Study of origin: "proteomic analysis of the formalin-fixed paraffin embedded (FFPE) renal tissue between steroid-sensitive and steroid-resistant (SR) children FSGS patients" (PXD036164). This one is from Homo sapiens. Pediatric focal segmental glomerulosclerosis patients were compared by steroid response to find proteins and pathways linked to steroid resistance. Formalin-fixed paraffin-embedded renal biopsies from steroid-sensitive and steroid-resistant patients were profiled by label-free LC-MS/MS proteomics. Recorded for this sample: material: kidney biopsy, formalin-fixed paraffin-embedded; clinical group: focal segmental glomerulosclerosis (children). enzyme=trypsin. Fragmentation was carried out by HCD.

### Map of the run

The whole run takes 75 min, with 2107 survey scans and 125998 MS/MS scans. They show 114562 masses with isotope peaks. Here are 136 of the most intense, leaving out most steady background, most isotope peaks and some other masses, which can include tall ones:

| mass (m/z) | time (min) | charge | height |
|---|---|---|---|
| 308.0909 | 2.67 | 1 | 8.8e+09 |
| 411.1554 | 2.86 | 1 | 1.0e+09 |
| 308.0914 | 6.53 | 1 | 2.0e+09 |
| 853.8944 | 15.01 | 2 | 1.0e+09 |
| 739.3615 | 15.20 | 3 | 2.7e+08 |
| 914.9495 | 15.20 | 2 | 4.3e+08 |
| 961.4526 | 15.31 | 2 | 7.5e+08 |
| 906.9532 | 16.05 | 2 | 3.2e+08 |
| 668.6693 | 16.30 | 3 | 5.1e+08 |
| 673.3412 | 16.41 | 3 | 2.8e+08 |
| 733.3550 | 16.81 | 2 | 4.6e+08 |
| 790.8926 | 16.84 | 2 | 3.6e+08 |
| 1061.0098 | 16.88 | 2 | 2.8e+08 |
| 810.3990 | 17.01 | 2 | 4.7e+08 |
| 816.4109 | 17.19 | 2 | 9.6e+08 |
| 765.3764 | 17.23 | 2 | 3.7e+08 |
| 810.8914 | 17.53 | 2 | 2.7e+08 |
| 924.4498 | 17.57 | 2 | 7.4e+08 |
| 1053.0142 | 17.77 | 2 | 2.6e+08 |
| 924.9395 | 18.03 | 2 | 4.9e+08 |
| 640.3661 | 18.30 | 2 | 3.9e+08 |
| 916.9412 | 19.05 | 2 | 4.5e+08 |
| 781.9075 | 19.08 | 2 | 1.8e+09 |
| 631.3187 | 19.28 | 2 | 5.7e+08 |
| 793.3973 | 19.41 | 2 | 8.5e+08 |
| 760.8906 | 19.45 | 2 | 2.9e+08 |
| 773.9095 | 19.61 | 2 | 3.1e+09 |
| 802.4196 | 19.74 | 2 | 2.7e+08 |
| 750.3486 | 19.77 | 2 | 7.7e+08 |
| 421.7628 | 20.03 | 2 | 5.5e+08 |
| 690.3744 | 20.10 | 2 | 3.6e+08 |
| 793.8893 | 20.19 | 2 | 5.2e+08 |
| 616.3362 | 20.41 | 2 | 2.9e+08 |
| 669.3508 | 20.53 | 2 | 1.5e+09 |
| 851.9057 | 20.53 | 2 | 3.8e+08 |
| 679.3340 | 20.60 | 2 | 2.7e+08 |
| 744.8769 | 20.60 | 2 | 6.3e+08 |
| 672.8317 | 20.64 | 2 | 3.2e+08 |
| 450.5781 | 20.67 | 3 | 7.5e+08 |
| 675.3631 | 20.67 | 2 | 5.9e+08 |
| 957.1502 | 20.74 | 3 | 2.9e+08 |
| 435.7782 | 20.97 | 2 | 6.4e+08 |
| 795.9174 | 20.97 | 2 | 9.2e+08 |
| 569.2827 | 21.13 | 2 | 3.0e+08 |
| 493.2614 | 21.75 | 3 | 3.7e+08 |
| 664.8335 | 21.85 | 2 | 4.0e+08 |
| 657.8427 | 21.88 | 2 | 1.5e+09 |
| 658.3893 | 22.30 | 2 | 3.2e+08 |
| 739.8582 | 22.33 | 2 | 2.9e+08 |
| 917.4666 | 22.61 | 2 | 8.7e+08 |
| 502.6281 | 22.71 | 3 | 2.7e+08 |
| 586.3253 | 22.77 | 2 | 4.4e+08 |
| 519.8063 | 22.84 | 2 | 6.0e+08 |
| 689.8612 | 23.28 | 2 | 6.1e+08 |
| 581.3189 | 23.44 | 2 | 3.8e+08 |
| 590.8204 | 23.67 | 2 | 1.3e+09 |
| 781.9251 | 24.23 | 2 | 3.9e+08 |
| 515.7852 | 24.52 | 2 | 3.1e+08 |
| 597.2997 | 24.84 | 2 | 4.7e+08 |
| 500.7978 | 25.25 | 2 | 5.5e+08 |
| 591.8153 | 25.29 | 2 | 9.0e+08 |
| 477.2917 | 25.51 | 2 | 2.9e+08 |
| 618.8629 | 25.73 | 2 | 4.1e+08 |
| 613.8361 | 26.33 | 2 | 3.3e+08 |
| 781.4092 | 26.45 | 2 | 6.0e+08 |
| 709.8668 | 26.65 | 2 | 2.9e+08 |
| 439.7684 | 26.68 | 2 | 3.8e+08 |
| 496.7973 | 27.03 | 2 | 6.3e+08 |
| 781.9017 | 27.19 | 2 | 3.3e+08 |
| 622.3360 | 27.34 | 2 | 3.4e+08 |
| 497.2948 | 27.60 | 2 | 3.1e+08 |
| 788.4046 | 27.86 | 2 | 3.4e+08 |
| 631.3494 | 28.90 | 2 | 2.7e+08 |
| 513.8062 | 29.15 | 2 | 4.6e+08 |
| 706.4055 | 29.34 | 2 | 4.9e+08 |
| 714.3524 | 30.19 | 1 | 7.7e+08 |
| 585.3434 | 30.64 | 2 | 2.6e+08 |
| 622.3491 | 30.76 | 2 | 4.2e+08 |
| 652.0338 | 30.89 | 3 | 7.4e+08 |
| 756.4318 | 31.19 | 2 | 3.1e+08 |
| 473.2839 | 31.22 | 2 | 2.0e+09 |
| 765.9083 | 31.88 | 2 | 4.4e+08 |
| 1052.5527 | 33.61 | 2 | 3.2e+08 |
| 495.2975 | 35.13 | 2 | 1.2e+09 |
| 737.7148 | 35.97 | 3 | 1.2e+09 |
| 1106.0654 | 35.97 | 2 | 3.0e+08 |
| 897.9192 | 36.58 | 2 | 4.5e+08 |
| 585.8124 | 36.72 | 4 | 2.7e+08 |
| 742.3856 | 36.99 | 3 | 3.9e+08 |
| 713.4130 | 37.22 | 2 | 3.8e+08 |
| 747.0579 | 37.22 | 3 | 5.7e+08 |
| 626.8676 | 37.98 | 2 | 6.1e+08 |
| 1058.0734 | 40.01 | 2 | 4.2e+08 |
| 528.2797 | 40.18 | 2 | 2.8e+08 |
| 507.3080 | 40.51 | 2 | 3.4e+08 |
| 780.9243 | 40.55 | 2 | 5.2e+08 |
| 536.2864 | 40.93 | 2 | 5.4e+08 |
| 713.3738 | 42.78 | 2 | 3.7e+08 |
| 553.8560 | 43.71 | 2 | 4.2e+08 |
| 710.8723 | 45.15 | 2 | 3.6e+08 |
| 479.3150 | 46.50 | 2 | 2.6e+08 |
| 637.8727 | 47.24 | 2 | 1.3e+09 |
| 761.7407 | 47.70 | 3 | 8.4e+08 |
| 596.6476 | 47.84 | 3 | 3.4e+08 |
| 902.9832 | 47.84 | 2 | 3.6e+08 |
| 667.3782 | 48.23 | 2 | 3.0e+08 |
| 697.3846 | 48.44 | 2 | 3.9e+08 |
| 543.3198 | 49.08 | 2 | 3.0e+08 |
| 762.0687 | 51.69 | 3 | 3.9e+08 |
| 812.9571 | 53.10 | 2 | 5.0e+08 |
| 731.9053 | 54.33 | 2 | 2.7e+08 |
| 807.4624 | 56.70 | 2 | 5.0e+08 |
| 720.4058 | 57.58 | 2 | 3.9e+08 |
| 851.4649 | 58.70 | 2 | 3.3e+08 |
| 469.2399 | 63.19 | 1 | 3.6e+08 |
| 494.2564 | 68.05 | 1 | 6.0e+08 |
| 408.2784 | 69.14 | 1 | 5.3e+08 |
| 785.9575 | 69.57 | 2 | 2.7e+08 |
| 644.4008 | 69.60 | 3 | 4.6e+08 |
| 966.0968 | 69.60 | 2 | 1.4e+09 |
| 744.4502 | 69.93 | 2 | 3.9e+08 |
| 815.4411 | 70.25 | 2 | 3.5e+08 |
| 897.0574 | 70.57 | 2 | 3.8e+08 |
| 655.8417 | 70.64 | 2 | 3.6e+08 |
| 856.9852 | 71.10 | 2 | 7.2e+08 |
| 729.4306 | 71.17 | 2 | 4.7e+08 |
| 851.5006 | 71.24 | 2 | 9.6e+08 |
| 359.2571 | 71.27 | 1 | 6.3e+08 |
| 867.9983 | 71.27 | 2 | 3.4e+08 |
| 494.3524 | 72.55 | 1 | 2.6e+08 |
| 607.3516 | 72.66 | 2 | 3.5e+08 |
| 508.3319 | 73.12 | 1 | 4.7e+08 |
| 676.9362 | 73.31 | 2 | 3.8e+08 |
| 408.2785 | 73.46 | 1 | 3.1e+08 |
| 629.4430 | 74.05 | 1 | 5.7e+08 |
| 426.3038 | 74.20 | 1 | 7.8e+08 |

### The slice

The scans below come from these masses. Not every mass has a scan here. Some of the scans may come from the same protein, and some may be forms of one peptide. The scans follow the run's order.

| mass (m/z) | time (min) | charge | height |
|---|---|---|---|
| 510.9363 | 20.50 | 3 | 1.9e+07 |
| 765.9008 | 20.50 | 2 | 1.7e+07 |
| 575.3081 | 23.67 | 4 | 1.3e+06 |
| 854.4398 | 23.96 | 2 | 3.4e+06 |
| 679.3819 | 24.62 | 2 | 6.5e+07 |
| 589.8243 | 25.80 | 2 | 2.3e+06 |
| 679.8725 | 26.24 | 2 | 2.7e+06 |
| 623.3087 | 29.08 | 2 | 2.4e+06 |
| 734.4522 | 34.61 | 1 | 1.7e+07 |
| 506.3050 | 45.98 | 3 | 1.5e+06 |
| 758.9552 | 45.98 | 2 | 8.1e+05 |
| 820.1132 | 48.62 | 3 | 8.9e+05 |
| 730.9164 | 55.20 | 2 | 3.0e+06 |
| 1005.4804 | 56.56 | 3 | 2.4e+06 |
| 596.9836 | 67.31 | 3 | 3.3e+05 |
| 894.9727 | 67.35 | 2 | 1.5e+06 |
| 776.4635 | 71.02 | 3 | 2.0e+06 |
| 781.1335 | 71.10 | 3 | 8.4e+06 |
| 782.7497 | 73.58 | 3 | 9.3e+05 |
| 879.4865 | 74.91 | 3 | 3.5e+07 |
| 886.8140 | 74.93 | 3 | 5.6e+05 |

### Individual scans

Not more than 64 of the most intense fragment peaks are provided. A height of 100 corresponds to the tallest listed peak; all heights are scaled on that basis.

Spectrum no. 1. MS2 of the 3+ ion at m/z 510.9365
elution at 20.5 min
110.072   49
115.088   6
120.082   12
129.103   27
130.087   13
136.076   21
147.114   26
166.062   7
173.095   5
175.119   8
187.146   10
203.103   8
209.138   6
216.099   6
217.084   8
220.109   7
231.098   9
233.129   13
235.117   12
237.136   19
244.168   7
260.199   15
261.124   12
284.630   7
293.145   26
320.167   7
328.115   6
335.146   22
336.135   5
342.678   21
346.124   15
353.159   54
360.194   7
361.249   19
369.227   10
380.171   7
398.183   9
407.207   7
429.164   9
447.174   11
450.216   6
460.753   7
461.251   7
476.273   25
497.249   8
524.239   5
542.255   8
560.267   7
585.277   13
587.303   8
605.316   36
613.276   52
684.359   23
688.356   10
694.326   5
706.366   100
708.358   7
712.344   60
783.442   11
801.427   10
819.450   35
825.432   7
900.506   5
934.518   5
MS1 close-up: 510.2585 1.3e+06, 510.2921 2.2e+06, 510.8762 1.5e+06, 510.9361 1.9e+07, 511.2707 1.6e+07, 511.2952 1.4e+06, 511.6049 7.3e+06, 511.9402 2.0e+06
Top hit: SQHPYVLTEDTLK (99%)
Annotated peaks:
147.114 → y1 +K
260.199 → y2 +L
361.249 → y3 +T
476.273 → y4 +D
605.316 → y5 +E
706.366 → y6 +T
819.450 → y7 +L
216.099 → b2 +SQ
353.159 → b3 +H
450.216 → b4 +P
613.276 → b5 +Y
712.344 → b6 +V
825.432 → b7 +L
129.103 → y1-H2O
130.087 → y1-NH3
587.303 → y5-H2O
688.356 → y6-H2O
900.506 → y8-H2O
335.146 → b3-H2O
336.135 → b3-NH3
694.326 → b6-H2O
585.277 → a5
203.103 → int. TE-CO
217.084 → int. DT
231.098 → int. TE
233.129 → int. PY-CO
261.124 → int. PY
328.115 → int. TED-H2O
346.124 → int. TED
360.194 → int. PYV
398.183 → int. HPY
447.174 → int. TEDT
110.072 → immonium H
136.076 → immonium Y

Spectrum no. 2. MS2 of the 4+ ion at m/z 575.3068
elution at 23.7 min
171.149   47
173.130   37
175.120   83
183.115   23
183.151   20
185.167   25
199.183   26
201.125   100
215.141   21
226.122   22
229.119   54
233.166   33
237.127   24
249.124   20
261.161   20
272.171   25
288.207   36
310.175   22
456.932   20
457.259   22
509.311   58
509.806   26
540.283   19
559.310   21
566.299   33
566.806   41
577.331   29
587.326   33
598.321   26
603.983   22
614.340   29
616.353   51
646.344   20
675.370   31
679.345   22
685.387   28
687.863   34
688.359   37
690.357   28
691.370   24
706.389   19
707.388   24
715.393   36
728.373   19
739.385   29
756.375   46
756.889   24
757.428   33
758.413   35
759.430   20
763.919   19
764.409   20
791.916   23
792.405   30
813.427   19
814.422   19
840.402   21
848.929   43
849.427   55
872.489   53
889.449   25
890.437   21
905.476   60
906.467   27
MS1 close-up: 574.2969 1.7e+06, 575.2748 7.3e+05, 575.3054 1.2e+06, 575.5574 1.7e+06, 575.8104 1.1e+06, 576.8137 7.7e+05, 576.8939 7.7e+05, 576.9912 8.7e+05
Top hit: VEFLLNAHSSK(me)DEVQNAVQR (20%) / VEFLLNAHSSKDE(me)VQNAVQR (10%) / VEFLLNAHSSKD(me)EVQNAVQR (5%)
The doubt is over which residue is modified.
Annotated peaks, assuming the first:
175.120 → y1 +R
587.326 → y5
715.393 → y6 +Q
687.863 → y12++
756.375 → y13++ +H
791.916 → y14++ +A
848.929 → y15++ +N
566.299 → y15+++
905.476 → y16++ +L
603.983 → y16+++
229.119 → b2 +VE
792.405 → b14++
679.345 → y12-NH3++
840.402 → y15-NH3++
906.467 → b8-H2O
201.125 → a2
688.359 → y12++ iso1
849.427 → y15++ iso1

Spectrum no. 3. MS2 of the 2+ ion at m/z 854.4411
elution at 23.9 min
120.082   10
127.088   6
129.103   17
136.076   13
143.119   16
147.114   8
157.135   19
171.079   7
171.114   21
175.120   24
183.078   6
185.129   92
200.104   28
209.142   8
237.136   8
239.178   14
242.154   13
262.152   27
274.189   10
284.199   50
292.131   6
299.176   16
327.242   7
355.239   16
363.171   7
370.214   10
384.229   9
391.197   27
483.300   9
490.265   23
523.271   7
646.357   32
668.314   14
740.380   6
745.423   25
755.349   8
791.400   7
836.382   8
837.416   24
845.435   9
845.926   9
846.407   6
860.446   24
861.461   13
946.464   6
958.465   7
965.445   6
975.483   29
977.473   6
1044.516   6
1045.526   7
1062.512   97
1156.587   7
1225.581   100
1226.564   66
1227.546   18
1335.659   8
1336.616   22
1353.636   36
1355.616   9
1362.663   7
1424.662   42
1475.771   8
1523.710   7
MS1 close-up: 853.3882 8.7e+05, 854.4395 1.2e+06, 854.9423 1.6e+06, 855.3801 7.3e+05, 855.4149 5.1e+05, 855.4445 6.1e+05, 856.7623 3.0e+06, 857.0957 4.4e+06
Top hit: IAVAQYSDDVK(fo)VESR (90%)
Annotated peaks:
175.120 → y1 +R
262.152 → y2 +S
391.197 → y3 +E
490.265 → y4 +V
745.423 → y6 +VK(fo)
860.446 → y7 +D
975.483 → y8 +D
1225.581 → y10 +YS
1353.636 → y11 +Q
1424.662 → y12 +A
185.129 → b2 +IA
284.199 → b3 +V
355.239 → b4 +A
483.300 → b5 +Q
646.357 → b6 +Y
1062.512 → b10
958.465 → y8-NH3
1336.616 → y11-NH3
668.314 → y11-H2O++
1044.516 → b10-H2O
157.135 → a2
327.242 → a4
845.435 → parent-H2O++
845.926 → parent-NH3++
143.119 → int. AV-CO
171.114 → int. AV
200.104 → int. AQ
292.131 → int. QY
299.176 → int. VAQ
363.171 → int. AQY
136.076 → immonium Y
1045.526 → b10-H2O iso1

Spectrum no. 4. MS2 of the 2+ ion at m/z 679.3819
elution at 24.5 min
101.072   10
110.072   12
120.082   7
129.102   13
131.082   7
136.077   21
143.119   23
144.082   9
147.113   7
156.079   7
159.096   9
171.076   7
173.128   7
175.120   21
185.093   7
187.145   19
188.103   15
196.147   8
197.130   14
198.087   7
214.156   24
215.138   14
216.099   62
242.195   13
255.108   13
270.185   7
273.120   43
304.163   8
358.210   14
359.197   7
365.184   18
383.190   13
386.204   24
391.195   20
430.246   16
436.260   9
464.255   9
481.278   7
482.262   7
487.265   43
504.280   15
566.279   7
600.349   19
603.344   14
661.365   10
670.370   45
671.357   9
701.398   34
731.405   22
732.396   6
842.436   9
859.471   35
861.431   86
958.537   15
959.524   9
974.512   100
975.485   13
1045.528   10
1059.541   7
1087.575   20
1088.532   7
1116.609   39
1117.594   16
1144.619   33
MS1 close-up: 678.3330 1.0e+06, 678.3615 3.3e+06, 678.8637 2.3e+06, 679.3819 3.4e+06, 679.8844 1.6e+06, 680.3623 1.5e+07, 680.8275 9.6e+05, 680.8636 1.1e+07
Top hit: QLGTVQQVISER (99%)
Annotated peaks:
175.120 → y1 +R
304.163 → y2 +E
391.195 → y3 +S
504.280 → y4 +I
603.344 → y5 +V
731.405 → y6 +Q
859.471 → y7 +Q
958.537 → y8 +V
1116.609 → y10 +GT
842.436 → y7-NH3
383.190 → b4-NH3
481.278 → b5-H2O
482.262 → b5-NH3
101.072 → a1
214.156 → a2
670.370 → parent-H2O++
Apparently also in the isolation window: NTGIIC(cam)TIGPASR [z=2] - b2 216.099, b3 273.120, b4 386.204, y4 430.246, y5 487.265, y6 600.349, y7 701.398, y8 861.431, y9 974.512, y11 1144.619

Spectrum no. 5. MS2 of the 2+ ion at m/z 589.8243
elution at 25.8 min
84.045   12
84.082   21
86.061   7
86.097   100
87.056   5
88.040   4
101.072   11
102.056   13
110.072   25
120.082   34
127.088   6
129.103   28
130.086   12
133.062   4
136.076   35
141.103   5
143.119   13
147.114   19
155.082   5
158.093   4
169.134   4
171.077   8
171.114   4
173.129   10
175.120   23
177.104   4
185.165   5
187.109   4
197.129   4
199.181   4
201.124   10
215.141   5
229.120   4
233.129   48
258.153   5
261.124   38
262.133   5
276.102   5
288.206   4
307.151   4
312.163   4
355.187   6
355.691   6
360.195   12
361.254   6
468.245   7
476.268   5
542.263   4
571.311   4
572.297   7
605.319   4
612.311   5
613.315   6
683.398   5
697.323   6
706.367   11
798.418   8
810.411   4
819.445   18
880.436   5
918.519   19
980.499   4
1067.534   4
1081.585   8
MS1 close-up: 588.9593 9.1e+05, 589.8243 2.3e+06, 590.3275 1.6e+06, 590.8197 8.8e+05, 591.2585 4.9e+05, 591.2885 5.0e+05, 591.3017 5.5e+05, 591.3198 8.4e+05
Against scan 1, this peptide measures about 352.15 Da lighter. Recurring here: scan 1's y1, y5, y6 and y7. Moved by the same mass: scan 1's b5 to 261.124 (b2 here), b6 to 360.195 (b3 here).
Top hit: PYVLTEDTLK (99%)
Annotated peaks:
147.114 → y1 +K
605.319 → y5
706.367 → y6 +T
819.445 → y7 +L
918.519 → y8 +V
1081.585 → y9 +Y
261.124 → b2 +PY
360.195 → b3 +V
129.103 → y1-H2O
130.086 → y1-NH3
233.129 → a2
197.129 → int. LT-H2O
215.141 → int. LT
84.045 → immonium E-H2O
84.082 → immonium K-NH3
86.097 → immonium L/I
88.040 → immonium D
102.056 → immonium E
136.076 → immonium Y

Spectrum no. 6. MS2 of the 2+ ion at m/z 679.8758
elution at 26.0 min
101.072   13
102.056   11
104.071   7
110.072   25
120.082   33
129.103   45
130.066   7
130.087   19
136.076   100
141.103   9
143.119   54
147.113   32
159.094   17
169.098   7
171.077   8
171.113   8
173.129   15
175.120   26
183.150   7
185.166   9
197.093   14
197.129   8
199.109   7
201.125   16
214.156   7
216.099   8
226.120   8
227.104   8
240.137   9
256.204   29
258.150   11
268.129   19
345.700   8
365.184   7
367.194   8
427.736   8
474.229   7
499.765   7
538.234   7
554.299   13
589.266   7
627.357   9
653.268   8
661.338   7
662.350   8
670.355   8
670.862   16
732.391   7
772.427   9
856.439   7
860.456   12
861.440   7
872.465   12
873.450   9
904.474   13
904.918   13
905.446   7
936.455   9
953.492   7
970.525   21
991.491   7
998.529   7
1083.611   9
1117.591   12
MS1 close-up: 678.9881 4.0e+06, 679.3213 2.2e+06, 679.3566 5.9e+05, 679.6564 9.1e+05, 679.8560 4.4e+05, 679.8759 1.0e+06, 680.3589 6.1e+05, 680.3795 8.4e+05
Top hit: QLGTVQQ(deam)VISER (25%)
Annotated peaks:
175.120 → y1 +R
732.391 → y6
860.456 → y7 +Q
1117.591 → y10 +GTV
627.357 → b6
101.072 → a1
214.156 → a2
670.862 → parent-H2O++
102.056 → immonium E

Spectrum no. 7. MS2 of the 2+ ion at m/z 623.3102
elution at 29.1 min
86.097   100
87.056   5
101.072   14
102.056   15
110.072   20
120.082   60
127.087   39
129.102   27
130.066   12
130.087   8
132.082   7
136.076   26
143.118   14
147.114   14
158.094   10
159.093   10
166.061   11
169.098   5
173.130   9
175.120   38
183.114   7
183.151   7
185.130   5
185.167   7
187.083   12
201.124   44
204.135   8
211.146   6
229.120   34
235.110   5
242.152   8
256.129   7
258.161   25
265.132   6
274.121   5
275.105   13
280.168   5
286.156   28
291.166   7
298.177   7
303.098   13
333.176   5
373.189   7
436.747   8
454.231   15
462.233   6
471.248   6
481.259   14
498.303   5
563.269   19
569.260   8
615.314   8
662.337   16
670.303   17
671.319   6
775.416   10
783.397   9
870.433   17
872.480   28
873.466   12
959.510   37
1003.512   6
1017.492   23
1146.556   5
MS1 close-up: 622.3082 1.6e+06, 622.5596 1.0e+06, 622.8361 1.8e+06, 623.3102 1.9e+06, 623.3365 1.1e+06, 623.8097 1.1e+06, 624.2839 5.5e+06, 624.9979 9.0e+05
Top hit: VEFSLTDYGSK (99%)
Annotated peaks:
147.114 → y1 +K
291.166 → y3 +GS
454.231 → y4 +Y
569.260 → y5 +D
670.303 → y6 +T
783.397 → y7 +L
870.433 → y8 +S
1017.492 → y9 +F
1146.556 → y10 +E
229.120 → b2 +VE
129.102 → y1-H2O
130.087 → y1-NH3
201.124 → a2
86.097 → immonium L/I
102.056 → immonium E
120.082 → immonium F
136.076 → immonium Y
Apparently also in the isolation window: VWSPLVTEEGK [z=2] - y2 204.135, b2 286.156, y3 333.176, b3 373.189, y5 563.269, y6 662.337, y8 872.480, y9 959.510

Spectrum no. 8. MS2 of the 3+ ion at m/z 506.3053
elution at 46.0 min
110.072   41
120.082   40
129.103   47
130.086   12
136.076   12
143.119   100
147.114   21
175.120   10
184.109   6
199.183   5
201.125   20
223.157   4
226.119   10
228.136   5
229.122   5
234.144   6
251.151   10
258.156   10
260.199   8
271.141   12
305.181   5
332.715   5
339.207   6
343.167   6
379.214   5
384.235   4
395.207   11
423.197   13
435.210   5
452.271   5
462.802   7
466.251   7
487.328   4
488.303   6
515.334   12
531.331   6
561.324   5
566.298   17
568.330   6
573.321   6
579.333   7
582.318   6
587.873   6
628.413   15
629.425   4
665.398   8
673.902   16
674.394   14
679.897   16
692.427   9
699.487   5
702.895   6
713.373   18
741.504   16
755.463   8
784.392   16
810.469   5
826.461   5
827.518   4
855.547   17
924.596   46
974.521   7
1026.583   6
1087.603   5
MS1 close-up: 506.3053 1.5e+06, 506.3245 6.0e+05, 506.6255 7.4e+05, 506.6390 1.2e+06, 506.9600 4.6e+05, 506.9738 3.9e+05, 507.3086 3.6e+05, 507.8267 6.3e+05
Top hit: (cam)-IGDLHPQIVNLLK (85%)
Annotated peaks:
147.114 → y1 +K
260.199 → y2 +L
487.328 → y4 +NL
699.487 → y6 +IV
924.596 → y8 +PQ
462.802 → y8++
531.331 → y9++ +H
587.873 → y10++ +L
673.902 → y12++ +GD
228.136 → b2 +(cam)-IG
343.167 → b3 +D
466.251 → b8++
129.103 → y1-H2O
130.086 → y1-NH3
143.119 → a1
339.207 → int. PQI
665.398 → int. PQIVNL
110.072 → immonium H

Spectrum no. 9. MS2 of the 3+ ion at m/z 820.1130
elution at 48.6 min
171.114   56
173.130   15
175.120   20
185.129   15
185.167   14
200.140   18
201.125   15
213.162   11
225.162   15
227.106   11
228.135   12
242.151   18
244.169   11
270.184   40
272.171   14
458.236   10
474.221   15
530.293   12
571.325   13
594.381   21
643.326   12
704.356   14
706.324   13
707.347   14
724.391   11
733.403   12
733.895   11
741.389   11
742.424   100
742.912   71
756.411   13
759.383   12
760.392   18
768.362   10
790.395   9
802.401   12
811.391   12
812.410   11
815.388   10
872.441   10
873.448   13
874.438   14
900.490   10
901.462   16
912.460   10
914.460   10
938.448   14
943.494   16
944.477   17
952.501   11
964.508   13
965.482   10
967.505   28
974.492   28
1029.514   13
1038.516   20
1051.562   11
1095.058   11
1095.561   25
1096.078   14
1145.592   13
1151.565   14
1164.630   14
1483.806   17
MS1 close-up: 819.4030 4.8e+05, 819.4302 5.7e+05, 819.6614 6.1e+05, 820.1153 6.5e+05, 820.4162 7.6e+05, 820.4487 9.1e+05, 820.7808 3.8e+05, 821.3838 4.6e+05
Top hit: VAVIQFSDDPK(me)VEFLLNAHSSK (35%)
Annotated peaks:
458.236 → y4
643.326 → y6 +NA
756.411 → y7 +L
1145.592 → y10 +EFL
1483.806 → y13 +PK(me)V
742.424 → y13++
974.492 → y17++
1038.516 → y18++ +Q
1095.058 → y19++ +I
171.114 → b2 +VA
270.184 → b3 +V
733.403 → y13-H2O++
733.895 → y13-NH3++
965.482 → y17-H2O++
1029.514 → y18-H2O++
1095.561 → y19++ iso1

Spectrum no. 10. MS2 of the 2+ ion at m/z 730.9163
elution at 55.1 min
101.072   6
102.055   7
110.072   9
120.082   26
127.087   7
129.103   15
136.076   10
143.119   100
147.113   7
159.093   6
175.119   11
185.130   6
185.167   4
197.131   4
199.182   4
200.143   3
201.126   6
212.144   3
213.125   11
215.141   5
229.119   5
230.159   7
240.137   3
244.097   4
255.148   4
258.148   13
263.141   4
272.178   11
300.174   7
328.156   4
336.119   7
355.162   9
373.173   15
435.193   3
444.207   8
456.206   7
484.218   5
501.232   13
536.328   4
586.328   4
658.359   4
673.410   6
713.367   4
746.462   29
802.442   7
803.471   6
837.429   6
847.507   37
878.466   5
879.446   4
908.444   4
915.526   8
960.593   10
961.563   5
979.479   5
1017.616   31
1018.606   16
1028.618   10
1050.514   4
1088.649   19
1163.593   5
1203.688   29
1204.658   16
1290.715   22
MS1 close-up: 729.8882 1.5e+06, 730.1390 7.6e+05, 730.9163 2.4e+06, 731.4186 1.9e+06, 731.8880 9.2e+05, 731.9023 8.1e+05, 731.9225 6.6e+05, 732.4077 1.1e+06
Top hit: (cam)-LSDAGITPLFLTR (85%)
Annotated peaks:
175.119 → y1 +R
536.328 → y4 +FLT
746.462 → y6 +PL
847.507 → y7 +T
960.593 → y8 +I
1017.616 → y9 +G
1088.649 → y10 +A
1203.688 → y11 +D
1290.715 → y12 +S
258.148 → b2 +(cam)-LS
373.173 → b3 +D
444.207 → b4 +A
501.232 → b5 +G
240.137 → b2-H2O
355.162 → b3-H2O
143.119 → a1
197.131 → int. IT-H2O
215.141 → int. IT
120.082 → immonium F

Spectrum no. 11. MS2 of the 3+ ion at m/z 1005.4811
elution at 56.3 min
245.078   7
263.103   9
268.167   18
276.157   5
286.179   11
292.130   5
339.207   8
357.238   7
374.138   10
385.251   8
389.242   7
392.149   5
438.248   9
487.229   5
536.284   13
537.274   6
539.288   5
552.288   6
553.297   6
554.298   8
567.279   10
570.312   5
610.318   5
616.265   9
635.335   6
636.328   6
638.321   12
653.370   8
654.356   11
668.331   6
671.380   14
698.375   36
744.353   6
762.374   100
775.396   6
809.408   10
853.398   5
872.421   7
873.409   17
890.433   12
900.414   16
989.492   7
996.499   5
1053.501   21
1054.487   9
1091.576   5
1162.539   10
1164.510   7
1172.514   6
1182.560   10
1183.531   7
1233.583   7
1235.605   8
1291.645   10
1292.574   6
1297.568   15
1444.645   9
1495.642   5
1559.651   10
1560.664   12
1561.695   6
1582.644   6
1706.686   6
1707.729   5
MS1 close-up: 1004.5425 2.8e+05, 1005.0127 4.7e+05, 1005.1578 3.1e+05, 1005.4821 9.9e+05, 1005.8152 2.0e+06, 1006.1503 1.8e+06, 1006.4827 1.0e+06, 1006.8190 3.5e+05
Top hit: VSVVANTPSGPVEAFDFDEYQPEM(ox)LEK (90%)
Annotated peaks:
276.157 → y2 +EK
389.242 → y3 +L
536.284 → y4 +M(ox)
762.374 → y6 +PE
890.433 → y7 +Q
1053.501 → y8 +Y
1182.560 → y9 +E
1297.568 → y10 +D
1444.645 → y11 +F
1559.651 → y12 +D
1172.514 → y20++
286.179 → b3 +VSV
385.251 → b4 +V
671.380 → b7 +ANT
698.375 → y6-CH4SO
744.353 → y6-H2O
872.421 → y7-H2O
873.409 → y7-NH3
268.167 → b3-H2O
553.297 → b6-NH3
653.370 → b7-H2O
654.356 → b7-NH3
1091.576 → b12-NH3
1291.645 → b14-NH3
245.078 → int. DE
263.103 → int. FD
292.130 → int. YQ
374.138 → int. PEM(ox)
392.149 → int. FDE
567.279 → int. PSGPVE
616.265 → int. PEM(ox)LE
1560.664 → y12 iso1

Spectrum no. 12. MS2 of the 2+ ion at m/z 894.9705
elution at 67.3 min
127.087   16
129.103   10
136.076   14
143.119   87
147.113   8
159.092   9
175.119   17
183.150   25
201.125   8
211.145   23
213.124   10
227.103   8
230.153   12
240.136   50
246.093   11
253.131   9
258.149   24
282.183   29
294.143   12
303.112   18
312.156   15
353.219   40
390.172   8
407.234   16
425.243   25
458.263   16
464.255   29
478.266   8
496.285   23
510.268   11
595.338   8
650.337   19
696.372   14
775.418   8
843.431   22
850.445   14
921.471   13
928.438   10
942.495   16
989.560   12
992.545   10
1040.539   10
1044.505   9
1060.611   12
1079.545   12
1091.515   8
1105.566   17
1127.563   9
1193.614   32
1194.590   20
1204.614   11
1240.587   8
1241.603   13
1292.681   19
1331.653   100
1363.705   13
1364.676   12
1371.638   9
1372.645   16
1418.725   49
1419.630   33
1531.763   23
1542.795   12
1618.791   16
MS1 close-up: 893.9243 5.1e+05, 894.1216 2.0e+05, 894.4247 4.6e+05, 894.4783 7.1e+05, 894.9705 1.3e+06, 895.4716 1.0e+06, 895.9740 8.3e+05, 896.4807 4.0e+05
Top hit: (cam)-ISLSPEYVFSVSTFR (85%)
Annotated peaks:
175.119 → y1 +R
510.268 → y4 +STF
696.372 → y6 +SV
843.431 → y7 +F
942.495 → y8 +V
1105.566 → y9 +Y
1331.653 → y11 +PE
1531.763 → y13 +LS
1618.791 → y14 +S
258.149 → b2 +(cam)-IS
458.263 → b4 +LS
240.136 → b2-H2O
353.219 → b3-H2O
143.119 → a1
230.153 → a2
136.076 → immonium Y

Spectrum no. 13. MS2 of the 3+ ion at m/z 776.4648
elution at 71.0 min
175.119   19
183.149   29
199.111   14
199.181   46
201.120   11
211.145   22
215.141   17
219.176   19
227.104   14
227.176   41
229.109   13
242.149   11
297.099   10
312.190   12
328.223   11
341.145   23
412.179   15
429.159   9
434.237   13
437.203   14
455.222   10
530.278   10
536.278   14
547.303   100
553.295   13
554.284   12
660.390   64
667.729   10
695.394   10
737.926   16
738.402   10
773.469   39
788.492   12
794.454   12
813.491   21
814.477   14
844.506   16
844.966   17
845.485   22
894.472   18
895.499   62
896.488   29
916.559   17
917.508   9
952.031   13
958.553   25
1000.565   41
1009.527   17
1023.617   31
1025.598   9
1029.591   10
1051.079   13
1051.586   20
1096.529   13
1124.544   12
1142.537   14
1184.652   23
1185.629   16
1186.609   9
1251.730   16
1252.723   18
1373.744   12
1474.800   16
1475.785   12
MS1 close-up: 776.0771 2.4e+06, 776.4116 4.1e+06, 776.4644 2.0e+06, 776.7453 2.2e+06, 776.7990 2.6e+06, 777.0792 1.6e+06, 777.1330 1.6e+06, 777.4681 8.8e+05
Top hit: LLTPITTLTSEQIQKLLASTR (99%)
Annotated peaks:
175.119 → y1 +R
434.237 → y4 +AST
660.390 → y6 +LL
788.492 → y7 +K
916.559 → y8 +Q
1373.744 → y12
1474.800 → y13 +T
737.926 → y13++
794.454 → y14++ +L
844.966 → y15++ +T
895.499 → y16++ +T
952.031 → y17++ +I
1000.565 → y18++ +P
1051.079 → y19++ +T
227.176 → b2 +LL
328.223 → b3 +T
1023.617 → b10-H2O
199.181 → a2
312.190 → int. LTP
1051.586 → y19++ iso1

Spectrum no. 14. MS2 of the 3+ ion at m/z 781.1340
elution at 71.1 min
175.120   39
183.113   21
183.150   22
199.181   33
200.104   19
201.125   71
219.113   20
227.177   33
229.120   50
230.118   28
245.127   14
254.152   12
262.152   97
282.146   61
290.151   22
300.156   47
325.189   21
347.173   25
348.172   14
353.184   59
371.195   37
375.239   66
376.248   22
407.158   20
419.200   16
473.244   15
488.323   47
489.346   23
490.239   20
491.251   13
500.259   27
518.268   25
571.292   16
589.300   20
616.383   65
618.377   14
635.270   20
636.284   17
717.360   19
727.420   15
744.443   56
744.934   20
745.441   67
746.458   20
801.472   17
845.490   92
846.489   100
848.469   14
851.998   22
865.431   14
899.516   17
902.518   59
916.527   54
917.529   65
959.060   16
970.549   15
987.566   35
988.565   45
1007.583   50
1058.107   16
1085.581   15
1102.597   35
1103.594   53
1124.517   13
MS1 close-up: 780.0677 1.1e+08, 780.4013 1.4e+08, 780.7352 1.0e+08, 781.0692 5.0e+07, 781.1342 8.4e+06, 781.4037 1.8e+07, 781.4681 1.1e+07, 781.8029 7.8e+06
Top hit: LLTPITTLTSEQIQK(me)LLASTR (30%) / LLTPITTLTSE(me)QIQKLLASTR (10%)
The doubt is over which residue is modified.
Annotated peaks, assuming the first:
175.120 → y1 +R
744.934 → y13++
801.472 → y14++ +L
851.998 → y15++ +T
902.518 → y16++ +T
959.060 → y17++ +I
1007.583 → y18++ +P
1058.107 → y19++ +T
227.177 → b2 +LL
199.181 → a2

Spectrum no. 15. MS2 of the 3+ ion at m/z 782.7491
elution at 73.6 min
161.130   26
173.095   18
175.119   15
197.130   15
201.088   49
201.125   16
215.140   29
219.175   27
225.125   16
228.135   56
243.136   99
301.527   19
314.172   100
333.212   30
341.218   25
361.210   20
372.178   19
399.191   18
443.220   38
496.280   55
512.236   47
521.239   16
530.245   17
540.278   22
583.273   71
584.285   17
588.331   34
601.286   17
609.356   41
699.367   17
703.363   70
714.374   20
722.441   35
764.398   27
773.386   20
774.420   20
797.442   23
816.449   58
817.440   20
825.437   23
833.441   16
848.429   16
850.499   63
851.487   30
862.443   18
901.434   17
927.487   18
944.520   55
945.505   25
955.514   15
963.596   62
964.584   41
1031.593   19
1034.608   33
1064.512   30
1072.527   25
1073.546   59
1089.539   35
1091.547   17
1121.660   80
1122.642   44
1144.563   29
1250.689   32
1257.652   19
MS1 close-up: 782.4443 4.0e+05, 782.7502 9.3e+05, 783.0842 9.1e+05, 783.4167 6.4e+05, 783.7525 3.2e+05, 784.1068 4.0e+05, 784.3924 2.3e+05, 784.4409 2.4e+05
Top hit: LNLLDLDYELAEQLDNIAEK(me) (50%) / LNLLDLDYELAEQLDNIAE(me)K (35%)
The doubt is over which residue is modified.
Annotated peaks, assuming the first:
161.130 → y1 +K(me)
361.210 → y3 +AE
588.331 → y5 +NI
703.363 → y6 +D
816.449 → y7 +L
944.520 → y8 +Q
1073.546 → y9 +E
1144.563 → y10 +A
1257.652 → y11 +L
228.135 → b2 +LN
341.218 → b3 +L
797.442 → b7
1089.539 → b9 +YE
927.487 → y8-NH3
1072.527 → b9-NH3
314.172 → int. ELA

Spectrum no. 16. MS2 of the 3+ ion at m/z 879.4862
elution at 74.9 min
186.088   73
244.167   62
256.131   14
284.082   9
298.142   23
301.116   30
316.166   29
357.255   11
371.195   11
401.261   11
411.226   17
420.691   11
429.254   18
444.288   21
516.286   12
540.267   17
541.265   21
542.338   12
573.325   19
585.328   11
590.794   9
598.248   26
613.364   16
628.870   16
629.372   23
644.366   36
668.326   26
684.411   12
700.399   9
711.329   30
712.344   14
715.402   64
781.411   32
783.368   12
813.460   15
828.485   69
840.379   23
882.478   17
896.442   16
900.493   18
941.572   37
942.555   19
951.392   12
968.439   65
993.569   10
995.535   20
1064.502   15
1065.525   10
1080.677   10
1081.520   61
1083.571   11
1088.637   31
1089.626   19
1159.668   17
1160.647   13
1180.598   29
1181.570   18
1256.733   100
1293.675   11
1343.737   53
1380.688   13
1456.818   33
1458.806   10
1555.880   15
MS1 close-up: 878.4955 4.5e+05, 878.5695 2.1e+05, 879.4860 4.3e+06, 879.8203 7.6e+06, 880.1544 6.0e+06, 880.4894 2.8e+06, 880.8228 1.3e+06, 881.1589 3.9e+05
Top hit: NADPAELEQIVLSPAFILAAESLPK (99%)
Annotated peaks:
244.167 → y2 +PK
357.255 → y3 +L
444.288 → y4 +S
573.325 → y5 +E
644.366 → y6 +A
715.402 → y7 +A
828.485 → y8 +L
941.572 → y9 +I
1088.637 → y10 +F
1159.668 → y11 +A
1256.733 → y12 +P
628.870 → y12++
186.088 → b2 +NA
301.116 → b3 +D
598.248 → b6 +PAE
711.329 → b7 +L
840.379 → b8 +E
968.439 → b9 +Q
1081.520 → b10 +I
1180.598 → b11 +V
1293.675 → b12 +L
1380.688 → b13 +S
1064.502 → b10-NH3
256.131 → int. SPA
298.142 → int. PAE
316.166 → int. PAF
371.195 → int. LEQ
411.226 → int. PAEL
429.254 → int. PAFI
540.267 → int. PAELE
542.338 → int. PAFIL
668.326 → int. PAELEQ
629.372 → y12++ iso1

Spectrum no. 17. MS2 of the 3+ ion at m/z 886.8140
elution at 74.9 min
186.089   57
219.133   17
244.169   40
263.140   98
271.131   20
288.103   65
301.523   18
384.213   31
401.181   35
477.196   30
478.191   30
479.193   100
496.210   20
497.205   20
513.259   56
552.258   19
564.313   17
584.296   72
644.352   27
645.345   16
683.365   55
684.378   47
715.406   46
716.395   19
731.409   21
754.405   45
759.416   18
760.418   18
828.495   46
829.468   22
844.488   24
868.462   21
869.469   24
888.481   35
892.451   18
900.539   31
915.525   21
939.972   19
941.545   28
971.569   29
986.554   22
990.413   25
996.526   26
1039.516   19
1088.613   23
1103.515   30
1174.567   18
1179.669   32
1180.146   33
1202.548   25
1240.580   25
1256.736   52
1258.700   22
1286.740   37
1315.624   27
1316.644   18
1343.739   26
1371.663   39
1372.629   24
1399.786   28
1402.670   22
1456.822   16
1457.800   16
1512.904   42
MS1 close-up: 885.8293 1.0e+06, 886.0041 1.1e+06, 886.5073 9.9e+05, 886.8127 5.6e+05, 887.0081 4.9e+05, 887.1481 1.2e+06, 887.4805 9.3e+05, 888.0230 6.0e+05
Top hit: NADPAELEQIVLSPAFILAAESLPK plus a sodium ion in place of a proton (+21.982 Da), site not determined (40%)
Annotated peaks:
244.169 → y2 +PK
644.352 → y6
715.406 → y7 +A
828.495 → y8 +L
1256.736 → y12
1343.739 → y13 +S
1456.822 → y14 +L
1179.669 → y22++
186.089 → b2 +NA
990.413 → b9
1103.515 → b10 +I
1202.548 → b11 +V
1402.670 → b13 +LS

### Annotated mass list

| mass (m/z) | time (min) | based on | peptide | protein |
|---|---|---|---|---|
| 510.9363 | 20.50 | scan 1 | SQHPYVLTEDTLK | COL6A3 |
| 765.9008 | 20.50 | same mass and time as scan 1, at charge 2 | SQHPYVLTEDTLK | COL6A3 |
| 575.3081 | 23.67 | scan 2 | VEFLLNAHSSK(me)DEVQNAVQR (only a guess) | COL6A3, if the peptide is right |
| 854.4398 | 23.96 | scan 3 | IAVAQYSDDVK(fo)VESR | COL6A3 |
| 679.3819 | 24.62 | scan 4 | QLGTVQQVISER | COL6A3 |
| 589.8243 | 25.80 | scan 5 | PYVLTEDTLK | COL6A3 |
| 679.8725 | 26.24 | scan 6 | QLGTVQQ(deam)VISER (only a guess) | COL6A3, if the peptide is right |
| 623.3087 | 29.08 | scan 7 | VEFSLTDYGSK | COL6A3 |
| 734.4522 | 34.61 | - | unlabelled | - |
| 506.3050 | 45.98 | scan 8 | (cam)-IGDLHPQIVNLLK | COL6A3 |
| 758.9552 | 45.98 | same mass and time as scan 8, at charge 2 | (cam)-IGDLHPQIVNLLK | COL6A3 |
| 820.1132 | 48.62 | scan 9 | VAVIQFSDDPK(me)VEFLLNAHSSK (only a guess) | COL6A3, if the peptide is right |
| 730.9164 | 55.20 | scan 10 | (cam)-LSDAGITPLFLTR | COL6A3 |
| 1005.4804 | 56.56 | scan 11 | VSVVANTPSGPVEAFDFDEYQPEM(ox)LEK | COL6A3 |
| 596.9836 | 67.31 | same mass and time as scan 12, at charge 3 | (cam)-ISLSPEYVFSVSTFR | COL6A3 |
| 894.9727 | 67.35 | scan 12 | (cam)-ISLSPEYVFSVSTFR | COL6A3 |
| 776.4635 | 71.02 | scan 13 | LLTPITTLTSEQIQKLLASTR | COL6A3 |
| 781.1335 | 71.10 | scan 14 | LLTPITTLTSEQIQK(me)LLASTR (only a guess) | COL6A3, if the peptide is right |
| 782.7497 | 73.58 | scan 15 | LNLLDLDYELAEQLDNIAEK(me) (site uncertain) | COL6A3 |
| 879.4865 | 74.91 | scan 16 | NADPAELEQIVLSPAFILAAESLPK | COL6A3 |
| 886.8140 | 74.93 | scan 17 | NADPAELEQIVLSPAFILAAESLPK plus a sodium ion in place of a proton (+21.982 Da), site not determined (only a guess) | COL6A3, if the peptide is right |

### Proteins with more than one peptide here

- Scans 1, 3, 4, 5, 7, 8, 10, 11, 12, 13, 15 and 16: 12 peptides of Collagen alpha-3(VI) chain (COL6A3, P12111). These scans cover residues 875-889, 977-1014, 1193-1204, 1381-1395, 1404-1424, 1887-1913, 1919-1931, 2008-2027, 2533-2545 and 2685-2695 of its 3177 residues. Scans 2, 6, 9, 14 and 17 may belong here too.